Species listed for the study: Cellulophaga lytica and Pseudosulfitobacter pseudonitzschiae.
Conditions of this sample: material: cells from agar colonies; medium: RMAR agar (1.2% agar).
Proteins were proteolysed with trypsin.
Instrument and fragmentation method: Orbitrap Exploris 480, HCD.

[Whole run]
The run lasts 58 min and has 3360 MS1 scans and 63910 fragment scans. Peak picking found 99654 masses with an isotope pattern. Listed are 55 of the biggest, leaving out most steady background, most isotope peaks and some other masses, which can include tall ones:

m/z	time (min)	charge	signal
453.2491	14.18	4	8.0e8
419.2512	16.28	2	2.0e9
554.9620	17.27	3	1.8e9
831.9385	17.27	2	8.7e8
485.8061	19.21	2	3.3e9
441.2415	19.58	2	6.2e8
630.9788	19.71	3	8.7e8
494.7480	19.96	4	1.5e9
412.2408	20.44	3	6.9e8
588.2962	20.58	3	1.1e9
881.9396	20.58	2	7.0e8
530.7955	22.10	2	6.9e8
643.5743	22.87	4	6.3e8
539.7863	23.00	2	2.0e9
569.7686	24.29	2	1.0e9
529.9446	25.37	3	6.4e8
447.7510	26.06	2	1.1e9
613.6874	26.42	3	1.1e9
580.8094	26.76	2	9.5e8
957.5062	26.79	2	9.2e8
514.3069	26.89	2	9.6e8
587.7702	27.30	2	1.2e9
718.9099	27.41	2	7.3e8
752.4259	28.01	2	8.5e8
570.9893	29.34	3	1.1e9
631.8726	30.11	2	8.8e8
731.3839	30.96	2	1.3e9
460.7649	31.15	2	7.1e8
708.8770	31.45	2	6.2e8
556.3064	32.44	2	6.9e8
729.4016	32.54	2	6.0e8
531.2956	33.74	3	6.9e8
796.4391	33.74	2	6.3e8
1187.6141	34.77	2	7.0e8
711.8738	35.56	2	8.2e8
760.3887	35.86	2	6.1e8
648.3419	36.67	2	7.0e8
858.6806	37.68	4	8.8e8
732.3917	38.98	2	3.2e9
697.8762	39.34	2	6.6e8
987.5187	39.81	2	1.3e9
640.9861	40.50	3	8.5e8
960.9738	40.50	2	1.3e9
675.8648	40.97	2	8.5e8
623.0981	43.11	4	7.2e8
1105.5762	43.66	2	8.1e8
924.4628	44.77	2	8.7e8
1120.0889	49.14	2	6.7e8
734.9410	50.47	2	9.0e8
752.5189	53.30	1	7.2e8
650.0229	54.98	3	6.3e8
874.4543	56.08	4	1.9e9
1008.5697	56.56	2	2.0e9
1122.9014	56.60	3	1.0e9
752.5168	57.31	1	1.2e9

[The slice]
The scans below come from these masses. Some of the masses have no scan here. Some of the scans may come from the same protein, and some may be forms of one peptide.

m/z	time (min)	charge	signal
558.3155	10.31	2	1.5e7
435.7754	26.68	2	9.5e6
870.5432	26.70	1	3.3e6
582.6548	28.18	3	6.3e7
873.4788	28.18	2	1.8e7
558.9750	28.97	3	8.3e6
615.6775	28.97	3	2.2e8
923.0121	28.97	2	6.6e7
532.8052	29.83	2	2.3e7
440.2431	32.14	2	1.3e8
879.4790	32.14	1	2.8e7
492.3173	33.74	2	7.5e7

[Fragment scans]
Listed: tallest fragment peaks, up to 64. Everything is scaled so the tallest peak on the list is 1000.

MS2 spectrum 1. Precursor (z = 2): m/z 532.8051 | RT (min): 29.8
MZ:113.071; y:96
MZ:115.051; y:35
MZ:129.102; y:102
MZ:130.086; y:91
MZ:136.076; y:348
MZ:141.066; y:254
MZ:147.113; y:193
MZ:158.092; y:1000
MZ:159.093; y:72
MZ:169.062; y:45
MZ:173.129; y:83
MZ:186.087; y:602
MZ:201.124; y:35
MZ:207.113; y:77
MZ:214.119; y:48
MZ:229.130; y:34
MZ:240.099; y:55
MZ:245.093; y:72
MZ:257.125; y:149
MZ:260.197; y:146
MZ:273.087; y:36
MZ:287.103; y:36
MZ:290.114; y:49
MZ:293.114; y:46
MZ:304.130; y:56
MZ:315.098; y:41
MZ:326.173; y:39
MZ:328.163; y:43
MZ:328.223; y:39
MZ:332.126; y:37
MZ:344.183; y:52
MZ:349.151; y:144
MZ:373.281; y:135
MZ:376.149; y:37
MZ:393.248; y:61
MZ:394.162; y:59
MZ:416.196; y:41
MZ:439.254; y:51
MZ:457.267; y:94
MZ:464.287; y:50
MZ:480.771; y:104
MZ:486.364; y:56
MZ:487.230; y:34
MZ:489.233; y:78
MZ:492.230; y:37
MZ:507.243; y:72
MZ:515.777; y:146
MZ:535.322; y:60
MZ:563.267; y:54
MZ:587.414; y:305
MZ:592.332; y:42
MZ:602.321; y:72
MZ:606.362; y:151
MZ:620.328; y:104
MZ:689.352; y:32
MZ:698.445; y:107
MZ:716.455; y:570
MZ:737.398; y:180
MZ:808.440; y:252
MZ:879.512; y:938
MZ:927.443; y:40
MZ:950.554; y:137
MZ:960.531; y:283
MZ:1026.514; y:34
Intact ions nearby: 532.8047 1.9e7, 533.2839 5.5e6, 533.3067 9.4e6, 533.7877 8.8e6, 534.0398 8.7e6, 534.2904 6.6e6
Matched peaks: 147.113 y1; 260.197 y2; 373.281 y3; 486.364 y4; 587.414 y5; 716.455 y6; 879.512 y7; 950.554 y8; 186.087 b2; 349.151 b3; 129.102 y1-H2O; 130.086 y1-NH3; 698.445 y6-H2O; 169.062 b2-NH3; 332.126 b3-NH3; 158.092 a2; 293.114 internal YE; 326.173 internal ETL-H2O; 328.223 internal TLL; 344.183 internal ETL; 376.149 internal YET-H2O; 394.162 internal YET; 457.267 internal ETLL; 507.243 internal YETL; 136.076 immonium Y
Putative peptide: NAYETLLIK, 0.99
Probable second peptide in the scan: NAAAMAAAFVK (2+, m/z 532.78): 257.125 b3; 328.163 b4; 393.248 y3; 464.287 y4; 535.322 y5; 606.362 y6; 737.398 y7; 808.440 y8

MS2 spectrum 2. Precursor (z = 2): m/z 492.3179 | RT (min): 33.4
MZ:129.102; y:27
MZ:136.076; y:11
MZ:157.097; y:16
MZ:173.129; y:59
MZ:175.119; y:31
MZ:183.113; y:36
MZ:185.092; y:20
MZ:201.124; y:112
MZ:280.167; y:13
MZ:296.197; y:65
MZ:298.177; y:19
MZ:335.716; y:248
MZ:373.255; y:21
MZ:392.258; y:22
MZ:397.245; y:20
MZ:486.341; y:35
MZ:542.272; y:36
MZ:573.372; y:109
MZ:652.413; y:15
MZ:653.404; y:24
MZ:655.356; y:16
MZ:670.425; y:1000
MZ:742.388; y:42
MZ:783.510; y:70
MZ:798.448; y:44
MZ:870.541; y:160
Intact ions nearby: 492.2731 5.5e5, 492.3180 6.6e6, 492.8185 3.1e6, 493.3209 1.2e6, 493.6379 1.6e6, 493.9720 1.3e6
Matched peaks: 175.119 y1; 373.255 y3; 486.341 y4; 573.372 y5; 670.425 y6; 335.716 y6(2+); 783.510 y7; 392.258 y7(2+); 870.541 y8; 201.124 b2; 652.413 y6-H2O; 653.404 y6-NH3; 183.113 b2-H2O; 296.197 b3-H2O; 173.129 a2; 157.097 internal PS-CO; 185.092 internal PS; 280.167 internal SIP-H2O; 298.177 internal SIP; 397.245 internal PSLV
Putative peptide: ISIPSLVVR, 0.99

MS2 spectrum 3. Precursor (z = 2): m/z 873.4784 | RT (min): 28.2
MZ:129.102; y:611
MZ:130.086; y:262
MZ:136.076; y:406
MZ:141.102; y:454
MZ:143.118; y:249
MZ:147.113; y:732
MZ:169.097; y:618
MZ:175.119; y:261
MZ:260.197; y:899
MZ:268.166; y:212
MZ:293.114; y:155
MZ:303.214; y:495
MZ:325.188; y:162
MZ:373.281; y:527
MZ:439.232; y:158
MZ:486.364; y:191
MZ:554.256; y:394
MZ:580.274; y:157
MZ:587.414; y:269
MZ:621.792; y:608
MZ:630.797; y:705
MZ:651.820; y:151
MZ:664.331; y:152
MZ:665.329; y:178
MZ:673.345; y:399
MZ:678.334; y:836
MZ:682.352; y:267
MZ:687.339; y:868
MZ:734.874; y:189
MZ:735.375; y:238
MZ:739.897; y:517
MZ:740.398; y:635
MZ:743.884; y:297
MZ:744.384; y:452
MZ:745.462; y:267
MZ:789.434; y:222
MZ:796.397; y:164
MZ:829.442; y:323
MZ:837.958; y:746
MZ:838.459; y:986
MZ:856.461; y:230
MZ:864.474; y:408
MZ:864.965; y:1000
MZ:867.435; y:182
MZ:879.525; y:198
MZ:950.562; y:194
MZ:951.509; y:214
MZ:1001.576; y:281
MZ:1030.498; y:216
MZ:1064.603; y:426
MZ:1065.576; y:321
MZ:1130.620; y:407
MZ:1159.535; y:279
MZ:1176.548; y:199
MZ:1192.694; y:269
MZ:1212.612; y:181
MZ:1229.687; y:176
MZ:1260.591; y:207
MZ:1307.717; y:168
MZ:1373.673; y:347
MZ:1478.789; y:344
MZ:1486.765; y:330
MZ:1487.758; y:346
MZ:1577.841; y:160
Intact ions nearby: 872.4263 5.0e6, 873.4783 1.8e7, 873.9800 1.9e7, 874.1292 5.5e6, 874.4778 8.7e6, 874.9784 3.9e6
Relative to scan 1, this peptide measures about 681.35 Da heavier. The peaks in common include that scan's y1, y2, y3, y4, y5, y7 and y8. Moved by the same mass: scan 1's b2 to 867.435 (b9 here), b3 to 1030.498 (b10 here).
Matched peaks: 147.113 y1; 260.197 y2; 373.281 y3; 486.364 y4; 587.414 y5; 879.525 y7; 950.562 y8; 1064.603 y9; 1192.694 y10; 1307.717 y11; 1478.789 y13; 739.897 y13(2+); 1577.841 y14; 789.434 y14(2+); 837.958 y15(2+); 169.097 b2; 268.166 b3; 325.188 b4; 439.232 b5; 554.256 b6; 682.352 b7; 796.397 b8; 867.435 b9; 1030.498 b10; 1159.535 b11; 580.274 b11(2+); 1260.591 b12; 630.797 b12(2+); 1373.673 b13; 687.339 b13(2+); 1486.765 b14; 743.884 b14(2+); 129.102 y1-H2O; 130.086 y1-NH3; 829.442 y15-NH3(2+); 665.329 b7-NH3; 621.792 b12-H2O(2+); 678.334 b13-H2O(2+); 734.874 b14-H2O(2+); 735.375 b14-NH3(2+); 141.102 a2; 864.474 precursor-H2O(2+); 864.965 precursor-NH3(2+); 293.114 internal YE; 136.076 immonium Y; 740.398 y13(2+) 13C; 744.384 b14(2+) 13C; 838.459 y15(2+) 13C; 1487.758 b14 13C
Putative peptide: APVGNDKNAYETLLIK, 0.99

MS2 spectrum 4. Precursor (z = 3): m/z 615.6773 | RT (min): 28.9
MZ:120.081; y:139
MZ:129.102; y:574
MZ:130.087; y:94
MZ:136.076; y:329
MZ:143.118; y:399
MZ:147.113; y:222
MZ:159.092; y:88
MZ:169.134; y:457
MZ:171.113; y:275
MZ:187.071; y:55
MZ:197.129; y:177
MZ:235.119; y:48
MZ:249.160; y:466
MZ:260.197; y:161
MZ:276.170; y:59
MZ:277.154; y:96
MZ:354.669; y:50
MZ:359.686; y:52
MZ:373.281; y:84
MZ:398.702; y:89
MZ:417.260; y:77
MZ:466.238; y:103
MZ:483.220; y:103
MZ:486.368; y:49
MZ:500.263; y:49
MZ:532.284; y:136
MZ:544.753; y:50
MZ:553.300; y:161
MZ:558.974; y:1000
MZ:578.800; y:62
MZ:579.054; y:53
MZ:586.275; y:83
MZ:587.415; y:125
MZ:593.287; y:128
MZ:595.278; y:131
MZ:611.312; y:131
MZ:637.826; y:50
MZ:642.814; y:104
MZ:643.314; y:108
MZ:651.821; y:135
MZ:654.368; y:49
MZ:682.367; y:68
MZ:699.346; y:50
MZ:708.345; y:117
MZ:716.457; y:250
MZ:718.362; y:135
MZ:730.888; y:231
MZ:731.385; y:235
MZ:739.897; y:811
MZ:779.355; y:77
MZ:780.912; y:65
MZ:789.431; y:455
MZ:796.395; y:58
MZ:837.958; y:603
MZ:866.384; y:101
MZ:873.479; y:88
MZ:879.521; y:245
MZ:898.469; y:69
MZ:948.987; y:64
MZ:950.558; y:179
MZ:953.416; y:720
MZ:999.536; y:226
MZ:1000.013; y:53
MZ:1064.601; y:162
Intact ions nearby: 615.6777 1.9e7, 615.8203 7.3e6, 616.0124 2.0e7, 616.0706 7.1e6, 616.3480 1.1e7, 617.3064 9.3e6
Against scan 3, the neutral mass is about 99.07 Da heavier. Shared peaks include scan 3's y4, y5, y7, y8, y9, y13(2+), y14(2+) and y15(2+).
Matched peaks: 147.113 y1; 260.197 y2; 373.281 y3; 486.368 y4; 587.415 y5; 716.457 y6; 879.521 y7; 950.558 y8; 1064.601 y9; 654.368 y11(2+); 739.897 y13(2+); 789.431 y14(2+); 837.958 y15(2+); 558.974 y15(3+); 873.479 y16(2+); 171.113 b2; 129.102 y1-H2O; 130.087 y1-NH3; 730.888 y13-H2O(2+); 731.385 y13-NH3(2+); 780.912 y14-NH3(2+); 143.118 a2; 169.134 internal PV-CO; 197.129 internal PV; 483.220 internal PVGND; 611.312 internal PVGNDK; 136.076 immonium Y
Putative peptide: VAPVGNDKNAYETLLIK, 0.99
Probable second peptide in the scan: FKGETTTSFPHNLPALWDKNR (4+, m/z 615.57): 276.170 b2; 417.260 y3; 532.284 y4; 718.362 y5; 999.536 y8

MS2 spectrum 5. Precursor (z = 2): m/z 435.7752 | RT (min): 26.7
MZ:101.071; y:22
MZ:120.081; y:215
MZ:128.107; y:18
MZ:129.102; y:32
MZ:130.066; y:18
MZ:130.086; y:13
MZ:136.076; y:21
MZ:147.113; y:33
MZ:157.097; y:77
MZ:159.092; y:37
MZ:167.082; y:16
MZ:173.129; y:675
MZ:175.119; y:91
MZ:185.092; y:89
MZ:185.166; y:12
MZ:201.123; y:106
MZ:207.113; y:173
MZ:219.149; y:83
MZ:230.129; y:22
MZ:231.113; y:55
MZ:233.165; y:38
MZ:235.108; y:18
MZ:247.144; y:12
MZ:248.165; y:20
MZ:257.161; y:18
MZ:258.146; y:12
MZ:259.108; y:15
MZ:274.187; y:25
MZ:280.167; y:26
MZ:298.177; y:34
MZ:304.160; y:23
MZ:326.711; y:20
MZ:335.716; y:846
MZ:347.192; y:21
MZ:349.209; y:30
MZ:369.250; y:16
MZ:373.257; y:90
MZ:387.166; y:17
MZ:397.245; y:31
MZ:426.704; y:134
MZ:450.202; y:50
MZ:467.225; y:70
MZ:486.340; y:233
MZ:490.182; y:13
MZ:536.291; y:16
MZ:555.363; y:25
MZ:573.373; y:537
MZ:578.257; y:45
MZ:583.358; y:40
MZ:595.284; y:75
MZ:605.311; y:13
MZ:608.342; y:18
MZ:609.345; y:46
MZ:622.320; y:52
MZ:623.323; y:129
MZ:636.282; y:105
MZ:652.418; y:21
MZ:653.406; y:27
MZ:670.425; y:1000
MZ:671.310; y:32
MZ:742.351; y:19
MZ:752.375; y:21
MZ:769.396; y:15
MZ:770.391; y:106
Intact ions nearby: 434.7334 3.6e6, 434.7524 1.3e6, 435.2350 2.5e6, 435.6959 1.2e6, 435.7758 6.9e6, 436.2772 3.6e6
Compared with scan 2, this peptide measures about 113.09 Da lighter. Shared peaks include that scan's y1, y3, y4, y5, y6 and y6(2+).
Matched peaks: 175.119 y1; 274.187 y2; 373.257 y3; 486.340 y4; 573.373 y5; 670.425 y6; 335.716 y6(2+); 201.123 b2; 298.177 b3; 257.161 y2-NH3; 555.363 y5-H2O; 652.418 y6-H2O; 653.406 y6-NH3; 326.711 y6-H2O(2+); 280.167 b3-H2O; 173.129 a2; 157.097 internal PS-CO; 167.082 internal PS-H2O; 185.092 internal PS; 397.245 internal PSLV
Putative peptide: SIPSLVVR, 0.99

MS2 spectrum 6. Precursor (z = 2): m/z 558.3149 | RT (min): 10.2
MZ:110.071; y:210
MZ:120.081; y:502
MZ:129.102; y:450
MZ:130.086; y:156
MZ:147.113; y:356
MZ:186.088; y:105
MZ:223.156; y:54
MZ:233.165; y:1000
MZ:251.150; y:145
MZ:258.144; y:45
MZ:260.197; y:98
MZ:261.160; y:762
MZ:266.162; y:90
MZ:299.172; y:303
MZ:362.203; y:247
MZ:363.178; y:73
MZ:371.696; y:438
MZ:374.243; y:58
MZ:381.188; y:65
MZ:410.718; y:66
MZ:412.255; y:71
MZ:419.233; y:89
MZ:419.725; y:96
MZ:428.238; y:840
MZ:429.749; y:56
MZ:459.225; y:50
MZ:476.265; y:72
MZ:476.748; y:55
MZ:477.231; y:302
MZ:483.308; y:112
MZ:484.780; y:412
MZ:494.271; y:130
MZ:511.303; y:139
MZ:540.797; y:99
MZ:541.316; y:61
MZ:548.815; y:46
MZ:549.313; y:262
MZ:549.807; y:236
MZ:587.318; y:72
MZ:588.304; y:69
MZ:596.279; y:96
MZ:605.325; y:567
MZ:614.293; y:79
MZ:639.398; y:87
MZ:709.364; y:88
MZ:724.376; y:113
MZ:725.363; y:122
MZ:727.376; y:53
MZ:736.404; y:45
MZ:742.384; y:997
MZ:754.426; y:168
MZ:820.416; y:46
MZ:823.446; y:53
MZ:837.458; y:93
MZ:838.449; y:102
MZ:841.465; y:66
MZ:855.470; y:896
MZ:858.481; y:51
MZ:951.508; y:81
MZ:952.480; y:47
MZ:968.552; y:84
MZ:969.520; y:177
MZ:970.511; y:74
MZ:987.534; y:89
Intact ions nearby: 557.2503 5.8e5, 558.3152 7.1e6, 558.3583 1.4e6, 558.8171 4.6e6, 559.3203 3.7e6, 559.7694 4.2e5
Matched peaks: 147.113 y1; 362.203 y3; 477.231 y4; 605.325 y5; 742.384 y6; 371.696 y6(2+); 855.470 y7; 428.238 y7(2+); 968.552 y8; 484.780 y8(2+); 261.160 b2; 374.243 b3; 511.303 b4; 639.398 b5; 754.426 b6; 841.465 b7; 969.520 b8; 129.102 y1-H2O; 130.086 y1-NH3; 258.144 y2-NH3; 459.225 y4-H2O; 587.318 y5-H2O; 588.304 y5-NH3; 724.376 y6-H2O; 725.363 y6-NH3; 837.458 y7-H2O; 838.449 y7-NH3; 419.233 y7-H2O(2+); 419.725 y7-NH3(2+); 823.446 b7-H2O; 951.508 b8-H2O; 476.748 b8-NH3(2+); 233.165 a2; 483.308 a4; 549.313 precursor-H2O(2+); 223.156 internal LH-CO; 251.150 internal LH; 266.162 internal HK; 381.188 internal HKD; 494.271 internal LHKD; 110.071 immonium H; 120.081 immonium F
Putative peptide: FLLHKDSQK, 0.99

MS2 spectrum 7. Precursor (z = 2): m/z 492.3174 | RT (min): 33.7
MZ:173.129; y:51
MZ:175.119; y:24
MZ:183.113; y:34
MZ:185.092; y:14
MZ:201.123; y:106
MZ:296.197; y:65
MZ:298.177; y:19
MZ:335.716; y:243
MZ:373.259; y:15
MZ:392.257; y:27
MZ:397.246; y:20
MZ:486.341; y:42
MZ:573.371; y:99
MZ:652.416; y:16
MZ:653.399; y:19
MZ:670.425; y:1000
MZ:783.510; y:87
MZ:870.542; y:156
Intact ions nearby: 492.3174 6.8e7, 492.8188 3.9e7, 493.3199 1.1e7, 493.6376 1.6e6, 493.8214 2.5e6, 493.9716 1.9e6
The same precursor as scan 2 and at about the same time. Shared peaks include that scan's y3, y4, y5, y6, y6(2+), y7, y7(2+) and y8.
Matched peaks: 175.119 y1; 373.259 y3; 486.341 y4; 573.371 y5; 670.425 y6; 335.716 y6(2+); 783.510 y7; 392.257 y7(2+); 870.542 y8; 201.123 b2; 652.416 y6-H2O; 653.399 y6-NH3; 183.113 b2-H2O; 296.197 b3-H2O; 173.129 a2; 185.092 internal PS; 298.177 internal SIP; 397.246 internal PSLV
Putative peptide: ISIPSLVVR, 0.99

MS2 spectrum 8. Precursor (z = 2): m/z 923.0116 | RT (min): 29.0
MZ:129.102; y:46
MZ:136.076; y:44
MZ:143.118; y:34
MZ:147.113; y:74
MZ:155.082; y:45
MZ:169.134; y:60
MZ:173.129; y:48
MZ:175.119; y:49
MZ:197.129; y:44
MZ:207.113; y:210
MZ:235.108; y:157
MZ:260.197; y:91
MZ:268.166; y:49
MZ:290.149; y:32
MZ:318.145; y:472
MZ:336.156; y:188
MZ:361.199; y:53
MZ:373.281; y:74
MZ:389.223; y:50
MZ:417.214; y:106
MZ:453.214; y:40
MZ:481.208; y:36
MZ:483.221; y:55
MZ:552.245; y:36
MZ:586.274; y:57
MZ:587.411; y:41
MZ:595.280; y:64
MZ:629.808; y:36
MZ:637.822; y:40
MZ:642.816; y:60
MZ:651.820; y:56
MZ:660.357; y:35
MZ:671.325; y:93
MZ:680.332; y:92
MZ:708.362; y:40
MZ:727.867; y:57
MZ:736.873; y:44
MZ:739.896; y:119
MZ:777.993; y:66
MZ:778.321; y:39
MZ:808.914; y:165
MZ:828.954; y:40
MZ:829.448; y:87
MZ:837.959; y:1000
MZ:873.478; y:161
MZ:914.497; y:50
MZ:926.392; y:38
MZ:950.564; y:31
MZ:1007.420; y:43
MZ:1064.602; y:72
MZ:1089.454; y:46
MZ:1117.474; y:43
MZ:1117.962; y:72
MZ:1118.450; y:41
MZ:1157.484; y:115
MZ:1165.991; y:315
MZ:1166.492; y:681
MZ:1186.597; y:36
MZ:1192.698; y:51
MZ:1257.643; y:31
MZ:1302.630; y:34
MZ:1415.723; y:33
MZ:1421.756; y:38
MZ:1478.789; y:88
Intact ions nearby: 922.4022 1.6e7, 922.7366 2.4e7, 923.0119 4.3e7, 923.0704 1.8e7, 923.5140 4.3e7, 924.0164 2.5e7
The same neutral mass as scan 4, in a different charge state and at about the same time. The peaks in common include scan 4's y2, y3, y5, y8, y9, y13(2+), y15(2+) and y16(2+).
Matched peaks: 147.113 y1; 260.197 y2; 373.281 y3; 587.411 y5; 950.564 y8; 1064.602 y9; 1192.698 y10; 1421.756 y12; 1478.789 y13; 739.896 y13(2+); 837.959 y15(2+); 873.478 y16(2+); 268.166 b3; 629.808 b12(2+); 680.332 b13(2+); 736.873 b14(2+); 129.102 y1-H2O; 828.954 y15-H2O(2+); 829.448 y15-NH3(2+); 671.325 b13-H2O(2+); 727.867 b14-H2O(2+); 143.118 a2; 914.497 precursor-NH3(2+); 483.221 internal PVGND; 136.076 immonium Y
Putative peptide: VAPVGNDKNAYETLLIK, 0.99

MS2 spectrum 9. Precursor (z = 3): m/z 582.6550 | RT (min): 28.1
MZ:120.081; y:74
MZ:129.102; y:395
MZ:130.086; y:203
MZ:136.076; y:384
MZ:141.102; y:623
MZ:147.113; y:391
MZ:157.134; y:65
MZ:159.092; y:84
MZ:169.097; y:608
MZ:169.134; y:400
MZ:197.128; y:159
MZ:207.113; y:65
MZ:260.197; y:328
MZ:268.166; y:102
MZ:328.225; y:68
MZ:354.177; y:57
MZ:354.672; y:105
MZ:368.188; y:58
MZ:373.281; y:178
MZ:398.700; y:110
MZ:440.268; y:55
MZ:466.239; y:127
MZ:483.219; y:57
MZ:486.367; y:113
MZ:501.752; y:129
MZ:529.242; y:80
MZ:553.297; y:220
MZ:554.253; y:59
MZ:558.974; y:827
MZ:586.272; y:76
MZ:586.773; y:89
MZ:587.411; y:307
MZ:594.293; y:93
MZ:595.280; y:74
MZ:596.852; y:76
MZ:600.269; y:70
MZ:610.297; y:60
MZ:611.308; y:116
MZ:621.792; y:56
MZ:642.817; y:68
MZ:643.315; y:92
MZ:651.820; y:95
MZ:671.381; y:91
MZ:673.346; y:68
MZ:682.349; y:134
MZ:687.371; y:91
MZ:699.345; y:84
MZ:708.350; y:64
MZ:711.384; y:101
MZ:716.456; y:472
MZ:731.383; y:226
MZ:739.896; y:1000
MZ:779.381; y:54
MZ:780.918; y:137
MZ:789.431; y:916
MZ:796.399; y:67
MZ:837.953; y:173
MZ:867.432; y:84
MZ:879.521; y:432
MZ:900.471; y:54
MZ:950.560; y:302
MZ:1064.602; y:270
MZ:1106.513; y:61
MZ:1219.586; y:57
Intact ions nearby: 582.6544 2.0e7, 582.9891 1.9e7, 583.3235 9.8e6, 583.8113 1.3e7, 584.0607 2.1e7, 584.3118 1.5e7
The same neutral mass as scan 3, at another charge and at about the same time. Recurring here: scan 3's y4, y5, y7, y8, y9, y13(2+), y14(2+) and y15(2+).
Matched peaks: 147.113 y1; 260.197 y2; 373.281 y3; 486.367 y4; 587.411 y5; 716.456 y6; 879.521 y7; 440.268 y7(2+); 950.560 y8; 1064.602 y9; 596.852 y10(2+); 711.384 y12(2+); 739.896 y13(2+); 789.431 y14(2+); 837.953 y15(2+); 558.974 y15(3+); 169.097 b2; 268.166 b3; 554.253 b6; 682.349 b7; 796.399 b8; 398.700 b8(2+); 867.432 b9; 129.102 y1-H2O; 130.086 y1-NH3; 731.383 y13-NH3(2+); 780.918 y14-NH3(2+); 621.792 b12-H2O(2+); 141.102 a2; 169.134 internal PV-CO; 197.128 internal PV; 328.225 internal TLL; 483.219 internal PVGND; 136.076 immonium Y
Putative peptide: APVGNDKNAYETLLIK, 0.99

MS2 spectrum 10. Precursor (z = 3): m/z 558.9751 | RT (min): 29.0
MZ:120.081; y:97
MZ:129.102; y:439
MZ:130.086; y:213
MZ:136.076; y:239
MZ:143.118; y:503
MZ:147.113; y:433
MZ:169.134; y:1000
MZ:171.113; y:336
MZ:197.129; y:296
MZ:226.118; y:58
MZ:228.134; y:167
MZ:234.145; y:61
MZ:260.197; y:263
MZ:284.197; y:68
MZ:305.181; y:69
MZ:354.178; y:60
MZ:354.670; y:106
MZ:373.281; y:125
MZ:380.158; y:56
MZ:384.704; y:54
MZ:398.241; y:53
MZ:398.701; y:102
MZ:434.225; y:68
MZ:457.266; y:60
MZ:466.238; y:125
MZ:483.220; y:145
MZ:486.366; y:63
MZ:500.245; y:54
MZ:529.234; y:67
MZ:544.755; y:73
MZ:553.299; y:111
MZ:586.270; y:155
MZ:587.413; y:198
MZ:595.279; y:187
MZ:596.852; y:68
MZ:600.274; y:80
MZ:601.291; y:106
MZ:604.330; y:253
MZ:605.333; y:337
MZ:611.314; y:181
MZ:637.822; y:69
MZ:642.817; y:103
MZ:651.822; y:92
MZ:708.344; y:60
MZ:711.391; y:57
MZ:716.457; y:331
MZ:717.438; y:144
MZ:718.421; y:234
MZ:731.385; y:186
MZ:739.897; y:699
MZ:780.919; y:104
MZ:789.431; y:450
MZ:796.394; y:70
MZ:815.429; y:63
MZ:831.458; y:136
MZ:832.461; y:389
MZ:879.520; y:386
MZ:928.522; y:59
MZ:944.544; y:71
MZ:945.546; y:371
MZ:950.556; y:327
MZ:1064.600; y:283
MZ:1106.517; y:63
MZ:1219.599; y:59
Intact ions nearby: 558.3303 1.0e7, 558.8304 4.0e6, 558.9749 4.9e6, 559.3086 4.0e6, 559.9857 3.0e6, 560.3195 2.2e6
Against scan 3, this peptide measures about 71.04 Da lighter. Recurring here: scan 3's y3, y4, y5, y7, y8, y9, y13(2+) and y14(2+). Moved by the same mass, divided by the ion's charge: that scan's b3 to 197.129 (b2 here), b6 to 483.220 (b5 here), b7 to 611.314 (b6 here), b9 to 796.394 (b8 here), b11(2+) to 544.755 (b10(2+) here).
Matched peaks: 147.113 y1; 260.197 y2; 373.281 y3; 486.366 y4; 587.413 y5; 716.457 y6; 879.520 y7; 950.556 y8; 1064.600 y9; 596.852 y10(2+); 711.391 y12(2+); 739.897 y13(2+); 789.431 y14(2+); 197.129 b2; 483.220 b5; 611.314 b6; 796.394 b8; 398.701 b8(2+); 544.755 b10(2+); 595.279 b11(2+); 651.822 b12(2+); 129.102 y1-H2O; 130.086 y1-NH3; 731.385 y13-NH3(2+); 780.919 y14-NH3(2+); 354.178 b7-H2O(2+); 354.670 b7-NH3(2+); 586.270 b11-H2O(2+); 642.817 b12-H2O(2+); 169.134 a2; 553.299 precursor-NH3(3+); 457.266 internal ETLL; 136.076 immonium Y
Putative peptide: PVGNDKNAYETLLIK, 0.99

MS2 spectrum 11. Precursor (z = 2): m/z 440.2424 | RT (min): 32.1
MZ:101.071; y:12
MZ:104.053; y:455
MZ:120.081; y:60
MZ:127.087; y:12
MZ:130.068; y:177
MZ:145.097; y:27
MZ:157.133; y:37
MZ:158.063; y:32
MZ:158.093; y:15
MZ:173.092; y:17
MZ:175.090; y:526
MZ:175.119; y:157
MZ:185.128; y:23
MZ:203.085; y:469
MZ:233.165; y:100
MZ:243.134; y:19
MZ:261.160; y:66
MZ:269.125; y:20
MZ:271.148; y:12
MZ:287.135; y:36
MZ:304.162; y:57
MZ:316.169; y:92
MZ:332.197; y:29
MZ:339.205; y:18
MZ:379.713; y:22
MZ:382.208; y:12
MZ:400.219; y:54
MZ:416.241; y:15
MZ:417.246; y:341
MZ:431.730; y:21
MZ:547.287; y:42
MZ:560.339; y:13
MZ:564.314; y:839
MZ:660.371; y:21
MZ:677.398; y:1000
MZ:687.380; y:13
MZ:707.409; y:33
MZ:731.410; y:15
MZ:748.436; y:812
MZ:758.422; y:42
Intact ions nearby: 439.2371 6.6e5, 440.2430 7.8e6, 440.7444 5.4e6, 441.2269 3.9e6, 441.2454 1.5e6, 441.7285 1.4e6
Matched peaks: 175.119 y1; 304.162 y2; 417.246 y3; 564.314 y4; 677.398 y5; 339.205 y5(2+); 748.436 y6; 203.085 b2; 316.169 b3; 158.093 y1-NH3; 287.135 y2-NH3; 400.219 y3-NH3; 547.287 y4-NH3; 660.371 y5-NH3; 731.410 y6-NH3; 175.090 a2; 431.730 precursor-NH3(2+); 157.133 internal AL-CO; 185.128 internal AL; 233.165 internal LF-CO; 243.134 internal LE; 261.160 internal LF; 332.197 internal ALF; 104.053 immonium M; 120.081 immonium F
Putative peptide: MALFLER, 0.99

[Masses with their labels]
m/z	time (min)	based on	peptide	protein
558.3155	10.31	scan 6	FLLHKDSQK	Uncharacterized protein (F0RB04)
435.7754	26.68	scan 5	SIPSLVVR	Uncharacterized protein (F0RB04)
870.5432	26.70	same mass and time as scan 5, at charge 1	SIPSLVVR	Uncharacterized protein (F0RB04)
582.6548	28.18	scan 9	APVGNDKNAYETLLIK	Uncharacterized protein (F0RB04)
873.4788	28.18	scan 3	APVGNDKNAYETLLIK	Uncharacterized protein (F0RB04)
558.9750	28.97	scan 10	PVGNDKNAYETLLIK	Uncharacterized protein (F0RB04)
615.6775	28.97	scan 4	VAPVGNDKNAYETLLIK	Uncharacterized protein (F0RB04)
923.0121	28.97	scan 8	VAPVGNDKNAYETLLIK	Uncharacterized protein (F0RB04)
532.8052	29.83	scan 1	NAYETLLIK	Uncharacterized protein (F0RB04)
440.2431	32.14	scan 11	MALFLER	Uncharacterized protein (F0RB04)
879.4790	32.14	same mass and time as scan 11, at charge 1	MALFLER	Uncharacterized protein (F0RB04)
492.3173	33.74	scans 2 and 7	ISIPSLVVR	Uncharacterized protein (F0RB04)

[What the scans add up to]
- Scans 1, 2, 3, 4, 5, 6, 7, 8, 9, 10 and 11: 8 peptides of Uncharacterized protein (Celly_2764, F0RB04). These scans cover residues 40-48 and 61-93 of its 172 residues.